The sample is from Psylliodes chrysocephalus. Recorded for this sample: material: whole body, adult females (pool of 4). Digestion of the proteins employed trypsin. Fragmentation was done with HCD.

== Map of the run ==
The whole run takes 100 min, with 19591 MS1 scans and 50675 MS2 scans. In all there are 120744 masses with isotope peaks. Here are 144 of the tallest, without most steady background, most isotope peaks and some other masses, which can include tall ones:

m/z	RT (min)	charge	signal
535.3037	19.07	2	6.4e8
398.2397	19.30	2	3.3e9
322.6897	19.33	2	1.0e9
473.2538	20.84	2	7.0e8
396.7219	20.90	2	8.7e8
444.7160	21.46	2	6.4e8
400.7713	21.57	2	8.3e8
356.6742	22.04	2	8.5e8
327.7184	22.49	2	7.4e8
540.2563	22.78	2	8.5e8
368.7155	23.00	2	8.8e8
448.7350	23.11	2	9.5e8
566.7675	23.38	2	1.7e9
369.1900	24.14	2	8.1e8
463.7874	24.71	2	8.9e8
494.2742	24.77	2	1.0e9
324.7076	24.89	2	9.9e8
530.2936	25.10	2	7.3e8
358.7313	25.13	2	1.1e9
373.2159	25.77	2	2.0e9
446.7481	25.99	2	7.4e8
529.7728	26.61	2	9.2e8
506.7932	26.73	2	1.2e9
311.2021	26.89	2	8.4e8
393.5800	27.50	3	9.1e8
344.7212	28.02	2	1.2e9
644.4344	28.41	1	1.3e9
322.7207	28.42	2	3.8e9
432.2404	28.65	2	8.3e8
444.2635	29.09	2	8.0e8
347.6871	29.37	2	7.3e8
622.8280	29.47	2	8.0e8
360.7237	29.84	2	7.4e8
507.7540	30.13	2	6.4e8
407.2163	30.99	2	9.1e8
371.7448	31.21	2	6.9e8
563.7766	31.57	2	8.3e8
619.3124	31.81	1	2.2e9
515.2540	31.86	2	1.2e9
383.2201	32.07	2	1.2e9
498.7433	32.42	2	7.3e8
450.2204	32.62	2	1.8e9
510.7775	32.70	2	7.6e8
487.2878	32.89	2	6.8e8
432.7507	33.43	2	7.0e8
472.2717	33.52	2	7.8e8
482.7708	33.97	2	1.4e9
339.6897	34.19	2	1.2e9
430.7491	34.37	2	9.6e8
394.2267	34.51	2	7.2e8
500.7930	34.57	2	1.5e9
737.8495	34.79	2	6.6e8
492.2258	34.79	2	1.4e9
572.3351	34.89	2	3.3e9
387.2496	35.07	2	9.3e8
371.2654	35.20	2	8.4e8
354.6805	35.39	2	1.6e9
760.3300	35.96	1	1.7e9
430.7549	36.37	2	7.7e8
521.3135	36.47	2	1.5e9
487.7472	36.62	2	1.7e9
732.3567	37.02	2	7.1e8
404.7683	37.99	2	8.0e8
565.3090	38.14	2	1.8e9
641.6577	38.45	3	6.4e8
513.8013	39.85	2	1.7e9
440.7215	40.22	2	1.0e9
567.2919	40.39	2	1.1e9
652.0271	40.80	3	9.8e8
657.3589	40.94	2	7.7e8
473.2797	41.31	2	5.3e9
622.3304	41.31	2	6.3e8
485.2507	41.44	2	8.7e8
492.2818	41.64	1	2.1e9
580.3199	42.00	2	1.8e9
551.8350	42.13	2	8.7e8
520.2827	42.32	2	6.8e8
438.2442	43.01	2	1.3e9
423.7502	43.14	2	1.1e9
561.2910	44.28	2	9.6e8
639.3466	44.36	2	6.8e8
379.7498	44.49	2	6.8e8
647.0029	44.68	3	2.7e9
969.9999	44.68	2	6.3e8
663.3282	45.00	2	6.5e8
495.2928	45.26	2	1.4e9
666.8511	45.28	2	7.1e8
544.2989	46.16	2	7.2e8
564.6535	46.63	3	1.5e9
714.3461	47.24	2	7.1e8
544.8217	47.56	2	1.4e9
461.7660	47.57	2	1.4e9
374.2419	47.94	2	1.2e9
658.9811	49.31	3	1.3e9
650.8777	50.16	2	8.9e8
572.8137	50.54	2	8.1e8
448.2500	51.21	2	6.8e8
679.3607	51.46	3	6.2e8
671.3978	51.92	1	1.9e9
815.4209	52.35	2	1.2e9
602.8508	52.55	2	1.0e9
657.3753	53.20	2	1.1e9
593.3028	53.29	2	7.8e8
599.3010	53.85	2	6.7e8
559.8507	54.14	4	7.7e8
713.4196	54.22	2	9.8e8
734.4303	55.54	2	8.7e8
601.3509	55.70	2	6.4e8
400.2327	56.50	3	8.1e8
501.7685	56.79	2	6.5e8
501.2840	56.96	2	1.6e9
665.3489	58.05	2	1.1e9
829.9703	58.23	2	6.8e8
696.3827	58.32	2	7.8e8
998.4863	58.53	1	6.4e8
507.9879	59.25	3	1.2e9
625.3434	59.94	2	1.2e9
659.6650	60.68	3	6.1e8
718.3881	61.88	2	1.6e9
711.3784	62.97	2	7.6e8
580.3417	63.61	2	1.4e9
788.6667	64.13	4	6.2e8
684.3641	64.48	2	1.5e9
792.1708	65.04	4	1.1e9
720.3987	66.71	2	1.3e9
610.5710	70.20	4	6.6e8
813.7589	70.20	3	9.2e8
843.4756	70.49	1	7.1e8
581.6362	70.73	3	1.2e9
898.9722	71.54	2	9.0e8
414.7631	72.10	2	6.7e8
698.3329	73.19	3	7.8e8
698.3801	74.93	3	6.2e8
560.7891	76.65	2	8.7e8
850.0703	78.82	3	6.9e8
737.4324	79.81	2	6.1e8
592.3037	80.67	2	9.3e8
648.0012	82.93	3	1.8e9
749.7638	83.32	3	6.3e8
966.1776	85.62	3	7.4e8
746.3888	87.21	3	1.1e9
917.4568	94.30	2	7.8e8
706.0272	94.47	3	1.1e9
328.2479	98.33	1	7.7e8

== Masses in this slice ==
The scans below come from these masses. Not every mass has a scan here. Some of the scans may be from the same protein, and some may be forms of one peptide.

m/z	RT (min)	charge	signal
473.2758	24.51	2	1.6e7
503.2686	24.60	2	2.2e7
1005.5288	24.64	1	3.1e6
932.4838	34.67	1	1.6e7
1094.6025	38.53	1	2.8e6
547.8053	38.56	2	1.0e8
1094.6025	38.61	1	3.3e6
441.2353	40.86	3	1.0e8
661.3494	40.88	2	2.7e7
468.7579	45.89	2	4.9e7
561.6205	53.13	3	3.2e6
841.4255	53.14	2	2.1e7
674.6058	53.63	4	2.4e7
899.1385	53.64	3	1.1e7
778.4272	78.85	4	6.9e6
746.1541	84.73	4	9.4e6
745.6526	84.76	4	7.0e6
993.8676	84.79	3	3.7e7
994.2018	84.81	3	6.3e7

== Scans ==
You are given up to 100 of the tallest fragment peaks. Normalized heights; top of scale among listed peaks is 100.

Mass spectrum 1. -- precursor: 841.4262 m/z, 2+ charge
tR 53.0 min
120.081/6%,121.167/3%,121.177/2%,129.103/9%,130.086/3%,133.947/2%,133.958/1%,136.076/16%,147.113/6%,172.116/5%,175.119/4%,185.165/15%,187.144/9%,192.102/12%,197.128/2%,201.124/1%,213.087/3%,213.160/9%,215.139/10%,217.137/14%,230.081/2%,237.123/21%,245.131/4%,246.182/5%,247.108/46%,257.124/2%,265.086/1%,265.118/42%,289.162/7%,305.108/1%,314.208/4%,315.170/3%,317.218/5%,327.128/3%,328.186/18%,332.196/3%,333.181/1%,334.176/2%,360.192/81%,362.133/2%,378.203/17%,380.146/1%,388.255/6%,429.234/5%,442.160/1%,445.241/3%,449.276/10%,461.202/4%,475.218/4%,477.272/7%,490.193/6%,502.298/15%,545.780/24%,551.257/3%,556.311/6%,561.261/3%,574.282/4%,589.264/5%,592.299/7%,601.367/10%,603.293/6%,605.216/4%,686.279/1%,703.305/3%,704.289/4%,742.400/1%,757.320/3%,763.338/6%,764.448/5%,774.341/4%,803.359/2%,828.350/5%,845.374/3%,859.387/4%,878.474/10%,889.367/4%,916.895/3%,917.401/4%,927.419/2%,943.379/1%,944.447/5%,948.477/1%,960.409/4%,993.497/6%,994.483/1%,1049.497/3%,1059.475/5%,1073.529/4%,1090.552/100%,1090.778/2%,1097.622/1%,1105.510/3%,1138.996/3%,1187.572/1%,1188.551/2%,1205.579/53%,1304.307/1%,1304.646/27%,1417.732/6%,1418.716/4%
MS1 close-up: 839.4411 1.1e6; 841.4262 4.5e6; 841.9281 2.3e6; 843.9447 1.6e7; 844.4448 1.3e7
Interpreted peaks: y1-H2O = 129.103, y1-NH3 = 130.086, immonium Y = 136.076, y1 = 147.113, int(IV-CO) = 185.165, int(TI-CO) = 187.144, int(TI-H2O) = 197.128, int(DP) = 213.087, int(IV) = 213.160, int(TI) = 215.139, a2 = 237.123, y2 = 246.182, b2-H2O = 247.108, int(NAA) = 257.124, b2 = 265.118, int(TIV) = 314.208, y3 = 317.218, int(PDN) = 327.128, int(IVD) = 328.186, b3-H2O = 360.192, b3 = 378.203, y4 = 388.255, int(TIVD) = 429.234, int(DPDN) = 442.160, a4 = 449.276, b4 = 477.272, int(PDNY) = 490.193, y5 = 502.298, y10²⁺ = 545.780, b5-H2O = 574.282, int(PDNYV) = 589.264, b5 = 592.299, y6 = 601.367, y11²⁺ = 603.293, int(PDNYVN) = 703.305, y8 = 878.474, y9 = 993.497, y10-NH3 = 1073.529, y10 = 1090.552, y11-H2O = 1187.572, y11-NH3 = 1188.551, y11 = 1205.579, y12 = 1304.646, y13 = 1417.732
Possible peptides:
1. YTIVDPDNYVNAAVK - 99%

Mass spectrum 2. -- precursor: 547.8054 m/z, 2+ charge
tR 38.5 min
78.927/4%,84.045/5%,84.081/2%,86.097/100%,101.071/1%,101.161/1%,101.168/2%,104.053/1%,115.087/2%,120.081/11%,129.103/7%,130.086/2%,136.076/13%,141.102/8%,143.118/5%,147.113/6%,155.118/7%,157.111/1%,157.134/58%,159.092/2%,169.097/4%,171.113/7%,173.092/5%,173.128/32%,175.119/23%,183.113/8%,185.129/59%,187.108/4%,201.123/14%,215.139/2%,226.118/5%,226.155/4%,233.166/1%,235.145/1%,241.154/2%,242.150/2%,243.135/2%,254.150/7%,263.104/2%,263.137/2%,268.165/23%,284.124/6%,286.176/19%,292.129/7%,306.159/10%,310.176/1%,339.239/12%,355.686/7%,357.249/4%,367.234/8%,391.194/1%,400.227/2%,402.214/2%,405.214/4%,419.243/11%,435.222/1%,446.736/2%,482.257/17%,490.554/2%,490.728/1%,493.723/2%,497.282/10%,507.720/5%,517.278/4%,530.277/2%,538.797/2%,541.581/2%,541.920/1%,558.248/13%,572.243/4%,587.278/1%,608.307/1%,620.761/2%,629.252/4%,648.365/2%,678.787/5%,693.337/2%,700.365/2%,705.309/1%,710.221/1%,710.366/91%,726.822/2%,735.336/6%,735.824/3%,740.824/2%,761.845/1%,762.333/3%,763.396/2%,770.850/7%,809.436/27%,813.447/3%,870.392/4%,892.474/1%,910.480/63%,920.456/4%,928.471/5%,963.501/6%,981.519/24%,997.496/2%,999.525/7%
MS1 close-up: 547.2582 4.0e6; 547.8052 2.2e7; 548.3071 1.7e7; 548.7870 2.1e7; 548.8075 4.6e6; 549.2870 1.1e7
Interpreted peaks: immonium Q-NH3 = 84.045, immonium L/I = 86.097, immonium Q = 101.071, immonium M = 104.053, immonium Y = 136.076, a2 = 157.134, int(AT) = 173.092, int(TV-CO) = 173.128, y1 = 175.119, int(TV-H2O) = 183.113, b2 = 185.129, int(TV) = 201.123, int(VY-CO) = 235.145, int(QI) = 242.150, int(VY) = 263.137, b3-H2O = 268.165, b3 = 286.176, int(YQ) = 292.129, y2 = 306.159, y5²⁺ = 355.686, b4-H2O = 367.234, y3-NH3 = 402.214, int(YQI) = 405.214, y3 = 419.243, int(ATVY) = 435.222, y7-H2O²⁺ = 446.736, y8-H2O²⁺ = 482.257, y4-NH3 = 530.277, precursor-H2O²⁺ = 538.797, y5-NH3 = 693.337, y5 = 710.366, y6 = 809.436, y7-H2O = 892.474, y7 = 910.480, y8-H2O = 963.501, y8 = 981.519
Possible peptides:
1. IATVYQIMR - 98%

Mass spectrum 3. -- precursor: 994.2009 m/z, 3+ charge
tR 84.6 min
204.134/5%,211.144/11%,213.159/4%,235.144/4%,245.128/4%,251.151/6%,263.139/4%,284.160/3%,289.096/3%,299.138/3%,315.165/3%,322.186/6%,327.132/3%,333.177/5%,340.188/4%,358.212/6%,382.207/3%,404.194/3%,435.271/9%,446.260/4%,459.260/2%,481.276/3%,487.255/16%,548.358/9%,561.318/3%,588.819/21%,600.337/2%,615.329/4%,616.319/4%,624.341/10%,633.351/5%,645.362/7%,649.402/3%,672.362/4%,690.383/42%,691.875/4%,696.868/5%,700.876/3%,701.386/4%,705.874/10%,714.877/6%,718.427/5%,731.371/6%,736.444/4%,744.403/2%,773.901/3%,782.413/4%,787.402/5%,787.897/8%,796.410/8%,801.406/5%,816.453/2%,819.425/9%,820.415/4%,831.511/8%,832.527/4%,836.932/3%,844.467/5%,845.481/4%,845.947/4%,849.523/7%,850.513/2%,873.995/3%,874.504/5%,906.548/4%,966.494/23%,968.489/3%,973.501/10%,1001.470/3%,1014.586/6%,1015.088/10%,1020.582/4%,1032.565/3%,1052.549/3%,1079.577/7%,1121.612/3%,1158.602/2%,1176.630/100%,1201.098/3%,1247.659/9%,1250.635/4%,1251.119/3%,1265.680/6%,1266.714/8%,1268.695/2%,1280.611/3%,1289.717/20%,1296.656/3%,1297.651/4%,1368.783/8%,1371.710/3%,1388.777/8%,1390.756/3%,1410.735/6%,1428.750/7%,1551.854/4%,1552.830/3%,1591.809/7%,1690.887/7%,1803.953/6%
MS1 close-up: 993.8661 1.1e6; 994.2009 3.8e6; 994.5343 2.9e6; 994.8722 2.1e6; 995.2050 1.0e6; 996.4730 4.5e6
Interpreted peaks: y2 = 204.134, int(LP) = 211.144, int(VL) = 213.159, int(YV-CO) = 235.144, int(PF) = 245.128, b2 = 251.151, int(YV) = 263.139, int(YY-CO) = 299.138, y3-H2O = 315.165, b3 = 322.186, int(YY) = 327.132, y3 = 333.177, int(PIF) = 358.212, b4 = 435.271, y4 = 446.260, int(PIFE) = 487.255, b5 = 548.358, b11²⁺ = 561.318, y10²⁺ = 588.819, b13-H2O²⁺ = 624.341, b13²⁺ = 633.351, y11²⁺ = 645.362, b6 = 649.402, y6-H2O = 672.362, y6 = 690.383, b14-H2O²⁺ = 705.874, b14²⁺ = 714.877, b7-H2O = 718.427, b7 = 736.444, b15-H2O²⁺ = 787.402, b15-NH3²⁺ = 787.897, b15²⁺ = 796.410, y7-H2O = 801.406, y7 = 819.425, b8-H2O = 831.511, b16-H2O²⁺ = 836.932, b16²⁺ = 845.947, b8 = 849.523, b9 = 906.548, y8 = 966.494, b10 = 1020.582, y9 = 1079.577, y10-H2O = 1158.602, y10 = 1176.630, b13-H2O = 1247.659, b13 = 1265.680, y11 = 1289.717, y12 = 1388.777, b14-H2O = 1410.735, b14 = 1428.750, y13 = 1551.854, b15 = 1591.809, b16 = 1690.887, b17 = 1803.953
Possible peptides:
1. IHALITSIGNTGSYYVLPIFEPFLEGK as its M+1 isotope - 99%

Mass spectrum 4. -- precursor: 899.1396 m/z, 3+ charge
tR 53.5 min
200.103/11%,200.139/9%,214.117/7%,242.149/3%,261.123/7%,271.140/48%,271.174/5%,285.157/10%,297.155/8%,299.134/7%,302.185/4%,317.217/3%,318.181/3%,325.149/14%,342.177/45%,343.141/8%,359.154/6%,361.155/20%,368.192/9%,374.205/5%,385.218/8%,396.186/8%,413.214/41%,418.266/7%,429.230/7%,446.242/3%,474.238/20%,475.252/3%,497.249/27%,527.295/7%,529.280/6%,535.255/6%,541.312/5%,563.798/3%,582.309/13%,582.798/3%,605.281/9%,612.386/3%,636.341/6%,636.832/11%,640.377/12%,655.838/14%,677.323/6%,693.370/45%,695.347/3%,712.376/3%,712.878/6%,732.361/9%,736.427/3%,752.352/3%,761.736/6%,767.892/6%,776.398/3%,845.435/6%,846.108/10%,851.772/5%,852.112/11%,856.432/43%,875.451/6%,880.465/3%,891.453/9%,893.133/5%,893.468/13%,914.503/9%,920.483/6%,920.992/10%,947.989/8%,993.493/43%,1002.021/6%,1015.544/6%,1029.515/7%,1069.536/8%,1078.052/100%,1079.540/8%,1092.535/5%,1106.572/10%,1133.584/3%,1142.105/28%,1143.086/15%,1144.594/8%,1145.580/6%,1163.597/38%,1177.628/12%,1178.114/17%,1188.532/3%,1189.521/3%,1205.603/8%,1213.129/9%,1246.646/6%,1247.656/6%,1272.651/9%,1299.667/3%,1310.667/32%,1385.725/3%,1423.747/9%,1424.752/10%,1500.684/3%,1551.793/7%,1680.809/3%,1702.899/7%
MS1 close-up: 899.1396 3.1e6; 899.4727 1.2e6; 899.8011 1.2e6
Interpreted peaks: int(AQ) = 200.103, int(AK) = 200.139, int(QL) = 242.149, int(PY) = 261.123, b3 = 271.140, y2-NH3 = 271.174, int(LFG) = 318.181, b4-NH3 = 325.149, b4 = 342.177, int(TEQ) = 359.154, int(PYL) = 374.205, a5 = 385.218, b5-NH3 = 396.186, b5 = 413.214, int(QLFG) = 446.242, int(PYLT) = 475.252, y8²⁺ = 497.249, b6 = 541.312, b11-H2O²⁺ = 563.798, y10²⁺ = 582.309, y5 = 636.341, b12²⁺ = 636.832, y11²⁺ = 655.838, y6 = 693.370, y12²⁺ = 712.376, int(PYLTEQ) = 732.361, y13-NH3²⁺ = 767.892, y13²⁺ = 776.398, y7 = 856.432, y15²⁺ = 891.453, precursor-H2O³⁺ = 893.133, precursor-NH3³⁺ = 893.468, b9 = 914.503, b17²⁺ = 920.483, b17²⁺+i = 920.992, y16²⁺ = 947.989, y8 = 993.493, b18²⁺ = 1002.021, b10 = 1015.544, y17²⁺ = 1029.515, y18-NH3²⁺ = 1069.536, y18²⁺ = 1078.052, y9 = 1106.572, y19-NH3²⁺ = 1133.584, y19²⁺ = 1142.105, b11 = 1144.594, y10 = 1163.597, y20²⁺ = 1177.628, y21²⁺ = 1213.129, b12 = 1272.651, y11 = 1310.667, b13 = 1385.725, y12 = 1423.747, y12+i = 1424.752, y13 = 1551.793, b16 = 1702.899
Possible peptides:
1. AAQAAKPYLTEQLFGLHYGANYLR - 99%

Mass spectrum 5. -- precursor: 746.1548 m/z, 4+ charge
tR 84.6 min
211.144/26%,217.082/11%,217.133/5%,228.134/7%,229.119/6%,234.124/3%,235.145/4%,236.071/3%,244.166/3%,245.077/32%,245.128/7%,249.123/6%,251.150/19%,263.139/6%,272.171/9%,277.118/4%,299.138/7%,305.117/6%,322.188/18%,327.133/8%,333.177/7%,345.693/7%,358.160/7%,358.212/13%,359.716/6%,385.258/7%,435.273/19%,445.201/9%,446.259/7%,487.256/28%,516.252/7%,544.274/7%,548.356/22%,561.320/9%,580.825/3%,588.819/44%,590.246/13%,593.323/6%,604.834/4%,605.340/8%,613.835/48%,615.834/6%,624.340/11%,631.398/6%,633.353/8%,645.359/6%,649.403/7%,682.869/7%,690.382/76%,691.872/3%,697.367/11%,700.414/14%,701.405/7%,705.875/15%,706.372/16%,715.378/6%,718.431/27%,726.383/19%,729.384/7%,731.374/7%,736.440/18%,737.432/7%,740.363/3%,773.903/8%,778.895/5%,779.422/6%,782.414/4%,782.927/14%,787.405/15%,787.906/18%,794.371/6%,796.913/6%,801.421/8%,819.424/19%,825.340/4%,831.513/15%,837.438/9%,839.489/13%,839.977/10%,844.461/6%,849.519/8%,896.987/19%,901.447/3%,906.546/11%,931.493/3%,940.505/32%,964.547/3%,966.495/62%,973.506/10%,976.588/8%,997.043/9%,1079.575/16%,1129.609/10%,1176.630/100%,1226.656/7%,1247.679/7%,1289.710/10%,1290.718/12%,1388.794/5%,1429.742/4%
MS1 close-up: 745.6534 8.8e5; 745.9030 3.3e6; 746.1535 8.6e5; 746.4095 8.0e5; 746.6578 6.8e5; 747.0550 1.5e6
Interpreted peaks: int(LP) = 211.144, int(PF-CO) = 217.133, int(YV-CO) = 235.145, int(PF) = 245.128, int(FE-CO) = 249.123, b2 = 251.150, int(YV) = 263.139, int(FE) = 277.118, int(YY-CO) = 299.138, b3 = 322.188, int(YY) = 327.133, y3 = 333.177, y6²⁺ = 345.693, int(PIF) = 358.212, b7-H2O²⁺ = 359.716, b4 = 435.273, y4 = 446.259, int(PIFE) = 487.256, int(PFLEG) = 544.274, b5 = 548.356, b11²⁺ = 561.320, b12-H2O²⁺ = 580.825, y10²⁺ = 588.819, y5 = 593.323, b13-H2O²⁺ = 624.340, b6-H2O = 631.398, b13²⁺ = 633.353, y11²⁺ = 645.359, b6 = 649.403, y6 = 690.382, b14-H2O²⁺ = 705.875, b14-NH3²⁺ = 706.372, b7-H2O = 718.431, int(PIFEPF) = 731.374, b7 = 736.440, b15-H2O²⁺ = 787.405, b15-NH3²⁺ = 787.906, y7-H2O = 801.421, y7 = 819.424, b8-H2O = 831.513, b16-NH3²⁺ = 837.438, b8 = 849.519, b9 = 906.546, y8 = 966.495, y9 = 1079.575, y10 = 1176.630, b13-H2O = 1247.679, y11 = 1289.710, y11+i = 1290.718, y12 = 1388.794
Possible peptides:
1. IHALITSIGNTGSYYVLPIFEPFLEGK as its M+2 isotope - 99%

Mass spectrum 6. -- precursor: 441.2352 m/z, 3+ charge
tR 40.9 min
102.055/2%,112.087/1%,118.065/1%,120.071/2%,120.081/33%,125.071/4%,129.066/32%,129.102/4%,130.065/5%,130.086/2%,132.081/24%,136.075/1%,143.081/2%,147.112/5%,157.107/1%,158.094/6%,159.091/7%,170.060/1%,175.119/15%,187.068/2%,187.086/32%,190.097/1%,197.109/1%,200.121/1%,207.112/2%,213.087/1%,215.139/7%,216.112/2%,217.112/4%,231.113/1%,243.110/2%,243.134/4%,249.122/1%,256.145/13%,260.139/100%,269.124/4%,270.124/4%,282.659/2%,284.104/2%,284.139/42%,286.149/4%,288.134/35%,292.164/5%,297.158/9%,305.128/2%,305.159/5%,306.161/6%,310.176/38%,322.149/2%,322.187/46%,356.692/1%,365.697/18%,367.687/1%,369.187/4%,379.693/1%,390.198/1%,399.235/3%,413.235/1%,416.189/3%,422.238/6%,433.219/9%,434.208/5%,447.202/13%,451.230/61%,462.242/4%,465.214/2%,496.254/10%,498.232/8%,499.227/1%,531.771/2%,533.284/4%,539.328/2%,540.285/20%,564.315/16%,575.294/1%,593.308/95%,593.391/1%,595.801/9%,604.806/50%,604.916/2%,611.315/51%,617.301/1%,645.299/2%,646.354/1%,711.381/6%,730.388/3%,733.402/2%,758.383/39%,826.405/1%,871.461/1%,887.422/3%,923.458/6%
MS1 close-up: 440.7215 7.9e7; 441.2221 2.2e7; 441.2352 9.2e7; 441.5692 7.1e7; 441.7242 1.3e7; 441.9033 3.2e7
Interpreted peaks: immonium E = 102.055, immonium R-NH3 = 112.087, immonium F = 120.081, y1-H2O = 157.107, y1-NH3 = 158.094, y1 = 175.119, b3²⁺ = 200.121, int(PD) = 213.087, a2 = 215.139, y3-H2O²⁺ = 217.112, b2 = 243.134, y4²⁺ = 282.659, int(ER) = 286.149, b5-H2O²⁺ = 297.158, y2-NH3 = 305.159, b5²⁺ = 306.161, y2 = 322.187, int(RPD) = 369.187, b6²⁺ = 379.693, b3 = 399.235, y3-H2O = 433.219, y3-NH3 = 434.208, y3 = 451.230, int(ERPD) = 498.232, y8-NH3²⁺ = 531.771, y8²⁺ = 540.285, y4 = 564.315, b5-H2O = 593.308, y9-H2O²⁺ = 595.801, y9²⁺ = 604.806, b5 = 611.315, y5 = 711.381, a6 = 730.388, b6 = 758.383, y6 = 826.405, b7 = 871.461, y7 = 923.458
Possible peptides:
1. LERPDFIEFR - 99%

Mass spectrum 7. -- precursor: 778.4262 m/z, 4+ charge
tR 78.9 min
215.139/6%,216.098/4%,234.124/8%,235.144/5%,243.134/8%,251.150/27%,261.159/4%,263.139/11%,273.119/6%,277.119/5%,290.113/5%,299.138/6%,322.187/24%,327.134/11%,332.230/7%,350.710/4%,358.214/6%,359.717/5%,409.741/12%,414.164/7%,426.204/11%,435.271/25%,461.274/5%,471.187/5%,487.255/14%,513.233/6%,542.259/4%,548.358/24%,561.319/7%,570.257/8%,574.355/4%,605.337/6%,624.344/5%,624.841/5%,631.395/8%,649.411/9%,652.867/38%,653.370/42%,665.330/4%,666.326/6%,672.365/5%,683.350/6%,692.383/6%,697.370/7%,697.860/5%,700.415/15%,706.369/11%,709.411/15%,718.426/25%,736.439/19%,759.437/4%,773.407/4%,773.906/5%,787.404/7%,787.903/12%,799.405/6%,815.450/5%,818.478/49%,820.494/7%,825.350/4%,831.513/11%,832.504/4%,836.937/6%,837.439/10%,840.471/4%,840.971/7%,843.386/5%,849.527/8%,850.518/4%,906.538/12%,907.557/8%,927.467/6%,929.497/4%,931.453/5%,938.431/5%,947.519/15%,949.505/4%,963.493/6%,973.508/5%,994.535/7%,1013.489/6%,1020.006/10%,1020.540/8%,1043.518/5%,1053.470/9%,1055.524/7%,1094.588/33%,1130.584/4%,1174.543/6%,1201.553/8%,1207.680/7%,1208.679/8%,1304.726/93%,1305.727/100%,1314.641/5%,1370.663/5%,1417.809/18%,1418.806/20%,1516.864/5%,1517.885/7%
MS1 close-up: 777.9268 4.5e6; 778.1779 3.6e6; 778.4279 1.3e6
Interpreted peaks: int(IT) = 215.139, int(NT) = 216.098, int(YV-CO) = 235.144, int(LE) = 243.134, b2 = 251.150, int(IF) = 261.159, int(YV) = 263.139, int(GNT) = 273.119, int(FE) = 277.119, int(YY-CO) = 299.138, b3 = 322.187, int(YY) = 327.134, y3 = 332.230, int(PIF) = 358.214, b7-H2O²⁺ = 359.717, y7²⁺ = 409.741, int(SYY) = 414.164, int(YYV) = 426.204, b4 = 435.271, y4 = 461.274, int(GSYY) = 471.187, int(PIFE) = 487.255, int(SYYV) = 513.233, b5 = 548.358, b11²⁺ = 561.319, y5 = 574.355, b13-H2O²⁺ = 624.344, b13-NH3²⁺ = 624.841, b6-H2O = 631.395, b6 = 649.411, y11²⁺ = 652.867, y11²⁺+i = 653.370, y12-H2O²⁺ = 700.415, b14-NH3²⁺ = 706.369, y12²⁺ = 709.411, b7-H2O = 718.426, b7 = 736.439, precursor-NH3⁴⁺ = 773.407, b15-H2O²⁺ = 787.404, b15-NH3²⁺ = 787.903, y7 = 818.478, b8-H2O = 831.513, b16-H2O²⁺ = 836.937, b16-NH3²⁺ = 837.439, y14²⁺ = 840.471, y14²⁺+i = 840.971, b8 = 849.527, b9 = 906.538, y25³⁺ = 929.497, y8 = 947.519, y9 = 1094.588, y10 = 1207.680, y10+i = 1208.679, y11 = 1304.726, y11+i = 1305.727, y12 = 1417.809, y12+i = 1418.806, y13 = 1516.864
Possible peptides:
1. IHALITSIGNTGSYYVLPIFEPFLEGKK as its M+3 isotope - 80%
2. IHALITSIGN(+0.98)TGSYYVLPIFEPFLEGKK as its M+2 isotope - 15%

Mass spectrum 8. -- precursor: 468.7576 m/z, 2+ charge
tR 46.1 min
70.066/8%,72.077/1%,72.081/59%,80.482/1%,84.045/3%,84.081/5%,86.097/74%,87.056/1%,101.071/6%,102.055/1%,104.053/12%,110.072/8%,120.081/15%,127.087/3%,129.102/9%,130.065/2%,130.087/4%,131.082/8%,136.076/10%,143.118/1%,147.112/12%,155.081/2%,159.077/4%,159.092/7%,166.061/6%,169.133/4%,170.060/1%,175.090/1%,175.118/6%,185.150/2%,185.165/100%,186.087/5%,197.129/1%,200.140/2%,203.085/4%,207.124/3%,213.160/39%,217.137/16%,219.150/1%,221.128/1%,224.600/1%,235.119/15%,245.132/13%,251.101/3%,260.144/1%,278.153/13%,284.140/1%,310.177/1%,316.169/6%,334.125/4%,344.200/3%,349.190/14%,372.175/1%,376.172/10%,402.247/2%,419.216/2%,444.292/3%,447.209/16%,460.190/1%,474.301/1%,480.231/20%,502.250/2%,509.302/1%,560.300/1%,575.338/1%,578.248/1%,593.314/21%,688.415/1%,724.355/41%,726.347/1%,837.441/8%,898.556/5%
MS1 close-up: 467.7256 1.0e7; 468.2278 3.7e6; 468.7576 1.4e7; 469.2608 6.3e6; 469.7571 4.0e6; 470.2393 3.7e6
Interpreted peaks: immonium V = 72.081, immonium K-NH3 = 84.081, immonium L/I = 86.097, immonium M = 104.053, y1-H2O = 129.102, y1-NH3 = 130.087, y1 = 147.112, int(MA-CO) = 175.090, a2 = 185.165, int(MA) = 203.085, b2 = 213.160, int(LM-CO) = 217.137, int(LM) = 245.132, y2-H2O = 260.144, y2 = 278.153, int(IMA) = 316.169, int(MAM) = 334.125, b3 = 344.200, y3 = 349.190, int(MIM) = 376.172, int(MIMA) = 447.209, y4 = 480.231, y5 = 593.314, y6 = 724.355, y7 = 837.441
Possible peptides:
1. VLMIMAMK - 99%

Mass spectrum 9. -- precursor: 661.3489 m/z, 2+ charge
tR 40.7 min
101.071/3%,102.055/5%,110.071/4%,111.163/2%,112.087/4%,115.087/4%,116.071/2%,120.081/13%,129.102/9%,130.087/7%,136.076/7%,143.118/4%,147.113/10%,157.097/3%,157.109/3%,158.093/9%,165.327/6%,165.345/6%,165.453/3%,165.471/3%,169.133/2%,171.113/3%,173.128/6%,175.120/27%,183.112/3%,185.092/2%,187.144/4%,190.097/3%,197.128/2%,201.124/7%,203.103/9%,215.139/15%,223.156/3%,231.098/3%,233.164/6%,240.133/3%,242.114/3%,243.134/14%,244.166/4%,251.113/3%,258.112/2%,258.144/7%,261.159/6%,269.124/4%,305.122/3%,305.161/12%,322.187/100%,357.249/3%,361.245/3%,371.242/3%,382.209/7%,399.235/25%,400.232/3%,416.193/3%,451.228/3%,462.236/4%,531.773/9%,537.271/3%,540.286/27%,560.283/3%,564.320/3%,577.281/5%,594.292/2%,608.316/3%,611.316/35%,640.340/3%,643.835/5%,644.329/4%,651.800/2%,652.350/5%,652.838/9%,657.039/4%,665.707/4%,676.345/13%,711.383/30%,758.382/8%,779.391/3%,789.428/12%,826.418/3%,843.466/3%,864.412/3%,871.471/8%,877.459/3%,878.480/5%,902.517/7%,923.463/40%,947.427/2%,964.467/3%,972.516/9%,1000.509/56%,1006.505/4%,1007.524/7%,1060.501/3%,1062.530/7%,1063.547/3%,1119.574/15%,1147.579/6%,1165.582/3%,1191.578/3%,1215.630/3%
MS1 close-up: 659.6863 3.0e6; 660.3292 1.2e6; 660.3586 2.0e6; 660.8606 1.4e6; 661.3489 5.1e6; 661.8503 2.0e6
Same neutral mass as scan 6, at another charge and at about the same time. The peaks in common include that scan's y1, y2, y3, y4, y5, y6, y7 and y8²⁺.
Interpreted peaks: immonium E = 102.055, immonium R-NH3 = 112.087, immonium F = 120.081, y1-H2O = 157.109, y1-NH3 = 158.093, y1 = 175.120, a2 = 215.139, int(FI-CO) = 233.164, b2 = 243.134, int(FI) = 261.159, y2-NH3 = 305.161, y2 = 322.187, a3 = 371.242, b3-NH3 = 382.209, b3 = 399.235, y3 = 451.228, y7²⁺ = 462.236, y8-NH3²⁺ = 531.773, int(FIEF) = 537.271, y8²⁺ = 540.286, y4 = 564.320, b5-NH3 = 594.292, b5 = 611.316, precursor-H2O²⁺ = 652.350, precursor-NH3²⁺ = 652.838, y5 = 711.383, b6 = 758.382, y6 = 826.418, b7 = 871.471, y7 = 923.463, a8 = 972.516, b8 = 1000.509, y8-NH3 = 1062.530, b9 = 1147.579, y9-NH3 = 1191.578
Possible peptides:
1. LERPDFIEFR - 99%

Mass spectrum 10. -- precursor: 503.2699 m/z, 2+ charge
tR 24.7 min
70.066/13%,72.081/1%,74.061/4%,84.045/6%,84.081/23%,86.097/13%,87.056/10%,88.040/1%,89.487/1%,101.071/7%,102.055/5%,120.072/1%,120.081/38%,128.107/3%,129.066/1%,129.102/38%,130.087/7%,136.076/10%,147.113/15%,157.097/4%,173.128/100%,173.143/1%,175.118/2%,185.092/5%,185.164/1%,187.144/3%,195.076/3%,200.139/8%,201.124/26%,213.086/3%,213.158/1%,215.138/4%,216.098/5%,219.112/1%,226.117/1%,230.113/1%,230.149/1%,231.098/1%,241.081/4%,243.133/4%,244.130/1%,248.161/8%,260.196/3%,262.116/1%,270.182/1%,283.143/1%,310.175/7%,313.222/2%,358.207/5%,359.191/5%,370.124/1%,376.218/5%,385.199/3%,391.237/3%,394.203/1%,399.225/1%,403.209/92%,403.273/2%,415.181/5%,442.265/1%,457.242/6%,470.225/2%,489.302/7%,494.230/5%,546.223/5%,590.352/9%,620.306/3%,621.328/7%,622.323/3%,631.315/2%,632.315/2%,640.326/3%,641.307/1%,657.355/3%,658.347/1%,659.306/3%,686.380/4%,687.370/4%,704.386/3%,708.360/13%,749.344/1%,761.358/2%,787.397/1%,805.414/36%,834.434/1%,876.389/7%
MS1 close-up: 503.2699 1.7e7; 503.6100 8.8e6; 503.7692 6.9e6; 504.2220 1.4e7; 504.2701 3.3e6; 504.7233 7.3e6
Interpreted peaks: immonium P = 70.066, immonium V = 72.081, a1 = 74.061, immonium E-H2O = 84.045, immonium K-NH3 = 84.081, immonium L/I = 86.097, immonium E = 102.055, y1-H2O = 129.102, y1-NH3 = 130.087, y1 = 147.113, int(PS-CO) = 157.097, a2 = 173.128, int(PS) = 185.092, b2 = 201.124, int(TE-H2O) = 213.086, int(TE) = 231.098, y2 = 260.196, a3 = 270.182, y3 = 391.237, y7-H2O²⁺ = 394.203, y7²⁺ = 403.209, int(PSTE) = 415.181, int(PSTEM) = 546.223, y5 = 621.328, int(PSTEML) = 659.306, y6 = 708.360, y7-H2O = 787.397, y7 = 805.414
Possible peptides:
1. TVPSTEMLK - 99%

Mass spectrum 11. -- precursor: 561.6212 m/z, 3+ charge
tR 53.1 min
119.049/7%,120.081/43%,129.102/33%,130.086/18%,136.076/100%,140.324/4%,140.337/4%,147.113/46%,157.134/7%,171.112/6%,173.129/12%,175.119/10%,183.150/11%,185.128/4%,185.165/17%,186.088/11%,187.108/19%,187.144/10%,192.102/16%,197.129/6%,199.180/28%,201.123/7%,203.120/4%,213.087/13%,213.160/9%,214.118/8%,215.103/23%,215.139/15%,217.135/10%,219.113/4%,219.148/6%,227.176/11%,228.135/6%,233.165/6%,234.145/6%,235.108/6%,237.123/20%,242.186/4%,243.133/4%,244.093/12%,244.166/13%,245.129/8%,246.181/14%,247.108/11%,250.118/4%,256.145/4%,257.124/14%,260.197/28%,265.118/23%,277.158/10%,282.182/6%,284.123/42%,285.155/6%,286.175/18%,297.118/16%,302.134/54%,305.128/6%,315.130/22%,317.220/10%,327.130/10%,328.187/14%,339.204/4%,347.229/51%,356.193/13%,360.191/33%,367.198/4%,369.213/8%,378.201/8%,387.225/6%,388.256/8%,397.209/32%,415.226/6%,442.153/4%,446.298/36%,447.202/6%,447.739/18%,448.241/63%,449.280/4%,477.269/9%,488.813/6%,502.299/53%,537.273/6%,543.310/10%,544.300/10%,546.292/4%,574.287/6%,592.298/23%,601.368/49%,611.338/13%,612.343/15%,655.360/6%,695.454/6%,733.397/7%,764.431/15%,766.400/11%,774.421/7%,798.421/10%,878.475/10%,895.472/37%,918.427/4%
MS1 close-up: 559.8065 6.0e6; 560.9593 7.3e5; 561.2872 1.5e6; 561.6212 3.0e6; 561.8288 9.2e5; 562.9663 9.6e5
Interpreted peaks: y1-H2O = 129.102, y1-NH3 = 130.086, immonium Y = 136.076, y1 = 147.113, a2 = 237.123, y2 = 246.181, b2-H2O = 247.108, int(NAA) = 257.124, b2 = 265.118, int(VNA) = 285.155, y3 = 317.220, int(PDN) = 327.130, int(IVD) = 328.187, int(VNAA) = 356.193, b3-H2O = 360.191, b3 = 378.201, y4 = 388.256, a4 = 449.280, b4 = 477.269, y5 = 502.299, b5-H2O = 574.287, b5 = 592.298, y6 = 601.368, y7 = 764.431, y8 = 878.475, b8 = 918.427
Possible peptides:
1. YTIVDPDNYVNAAVK as its M+1 isotope - 99%

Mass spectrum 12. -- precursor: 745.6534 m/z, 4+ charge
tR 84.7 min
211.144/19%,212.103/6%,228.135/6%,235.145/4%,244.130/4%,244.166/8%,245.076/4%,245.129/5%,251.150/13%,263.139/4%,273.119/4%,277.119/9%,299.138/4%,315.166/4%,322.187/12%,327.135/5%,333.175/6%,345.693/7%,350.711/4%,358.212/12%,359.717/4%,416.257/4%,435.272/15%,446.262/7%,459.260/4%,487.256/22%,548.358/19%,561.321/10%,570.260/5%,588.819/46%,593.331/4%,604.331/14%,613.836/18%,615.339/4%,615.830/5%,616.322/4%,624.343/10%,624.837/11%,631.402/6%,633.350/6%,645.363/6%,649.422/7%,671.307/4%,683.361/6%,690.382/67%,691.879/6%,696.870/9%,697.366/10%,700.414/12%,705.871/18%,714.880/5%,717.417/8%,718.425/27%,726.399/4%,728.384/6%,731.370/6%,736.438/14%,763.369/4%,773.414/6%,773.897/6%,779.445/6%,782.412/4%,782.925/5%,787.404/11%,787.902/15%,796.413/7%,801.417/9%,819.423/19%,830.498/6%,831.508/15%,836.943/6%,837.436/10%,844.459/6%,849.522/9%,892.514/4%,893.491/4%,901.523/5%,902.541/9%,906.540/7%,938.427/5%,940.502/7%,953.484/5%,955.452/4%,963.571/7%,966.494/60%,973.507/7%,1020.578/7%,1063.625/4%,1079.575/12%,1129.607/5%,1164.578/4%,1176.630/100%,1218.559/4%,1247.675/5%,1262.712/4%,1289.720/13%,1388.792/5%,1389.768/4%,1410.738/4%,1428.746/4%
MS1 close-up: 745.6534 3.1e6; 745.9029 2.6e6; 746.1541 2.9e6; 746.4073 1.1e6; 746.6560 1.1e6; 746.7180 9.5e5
Interpreted peaks: int(LP) = 211.144, int(YV-CO) = 235.145, int(PF) = 245.129, b2 = 251.150, int(YV) = 263.139, int(GNT) = 273.119, int(FE) = 277.119, int(YY-CO) = 299.138, y3-H2O = 315.166, b3 = 322.187, int(YY) = 327.135, y3 = 333.175, y6²⁺ = 345.693, int(PIF) = 358.212, b7-H2O²⁺ = 359.717, b8-H2O²⁺ = 416.257, b4 = 435.272, y4 = 446.262, int(PIFE) = 487.256, b5 = 548.358, b11²⁺ = 561.321, y10²⁺ = 588.819, y5 = 593.331, b13-H2O²⁺ = 624.343, b13-NH3²⁺ = 624.837, b6-H2O = 631.402, b13²⁺ = 633.350, y11²⁺ = 645.363, y6 = 690.382, b14-H2O²⁺ = 705.871, b14²⁺ = 714.880, b7-H2O = 718.425, b7 = 736.438, b15-H2O²⁺ = 787.404, b15-NH3²⁺ = 787.902, b15²⁺ = 796.413, y7-H2O = 801.417, y7 = 819.423, b8-H2O = 831.508, b16-H2O²⁺ = 836.943, b16-NH3²⁺ = 837.436, b8 = 849.522, b17-H2O²⁺ = 893.491, b9 = 906.540, y8 = 966.494, b10 = 1020.578, y9 = 1079.575, y10 = 1176.630, b13-H2O = 1247.675, y11 = 1289.720, y12 = 1388.792, b14-H2O = 1410.738, b14 = 1428.746
Possible peptides:
1. IHALITSIGNTGSYYVLPIFEPFLEGK - 99%

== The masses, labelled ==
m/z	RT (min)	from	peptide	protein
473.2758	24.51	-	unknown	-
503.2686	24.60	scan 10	TVPSTEMLK	Vitellogenin (A0A9P0GB72)
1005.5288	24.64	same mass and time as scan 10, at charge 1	TVPSTEMLK	Vitellogenin (A0A9P0GB72)
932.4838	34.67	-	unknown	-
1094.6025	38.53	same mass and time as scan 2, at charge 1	IATVYQIMR	Vitellogenin (A0A9P0GB72)
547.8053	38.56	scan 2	IATVYQIMR	Vitellogenin (A0A9P0GB72)
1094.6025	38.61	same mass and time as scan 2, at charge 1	IATVYQIMR	Vitellogenin (A0A9P0GB72)
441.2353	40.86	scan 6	LERPDFIEFR	Vitellogenin (A0A9P0GB72)
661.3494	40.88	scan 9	LERPDFIEFR	Vitellogenin (A0A9P0GB72)
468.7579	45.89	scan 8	VLMIMAMK	Vitellogenin (A0A9P0GB72)
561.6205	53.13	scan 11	YTIVDPDNYVNAAVK as its M+1 isotope	Vitellogenin (A0A9P0GB72)
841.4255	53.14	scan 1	YTIVDPDNYVNAAVK	Vitellogenin (A0A9P0GB72)
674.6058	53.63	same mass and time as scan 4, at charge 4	AAQAAKPYLTEQLFGLHYGANYLR	Vitellogenin (A0A9P0GB72)
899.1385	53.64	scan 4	AAQAAKPYLTEQLFGLHYGANYLR	Vitellogenin (A0A9P0GB72)
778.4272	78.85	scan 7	IHALITSIGNTGSYYVLPIFEPFLEGKK as its M+3 isotope (uncertain)	Vitellogenin (A0A9P0GB72)
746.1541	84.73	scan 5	IHALITSIGNTGSYYVLPIFEPFLEGK as its M+2 isotope	Vitellogenin (A0A9P0GB72)
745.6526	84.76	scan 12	IHALITSIGNTGSYYVLPIFEPFLEGK	Vitellogenin (A0A9P0GB72)
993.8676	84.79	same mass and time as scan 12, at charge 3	IHALITSIGNTGSYYVLPIFEPFLEGK	Vitellogenin (A0A9P0GB72)
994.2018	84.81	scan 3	IHALITSIGNTGSYYVLPIFEPFLEGK as its M+1 isotope	Vitellogenin (A0A9P0GB72)

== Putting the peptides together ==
- Scans 1, 2, 3, 4, 5, 6, 7, 8, 9, 10, 11 and 12: 8 peptides of Vitellogenin (PSYICH_LOCUS4678, A0A9P0GB72). These scans cover residues 621-648, 656-663, 692-709, 714-728, 737-746 and 748-771 of its 1793 residues.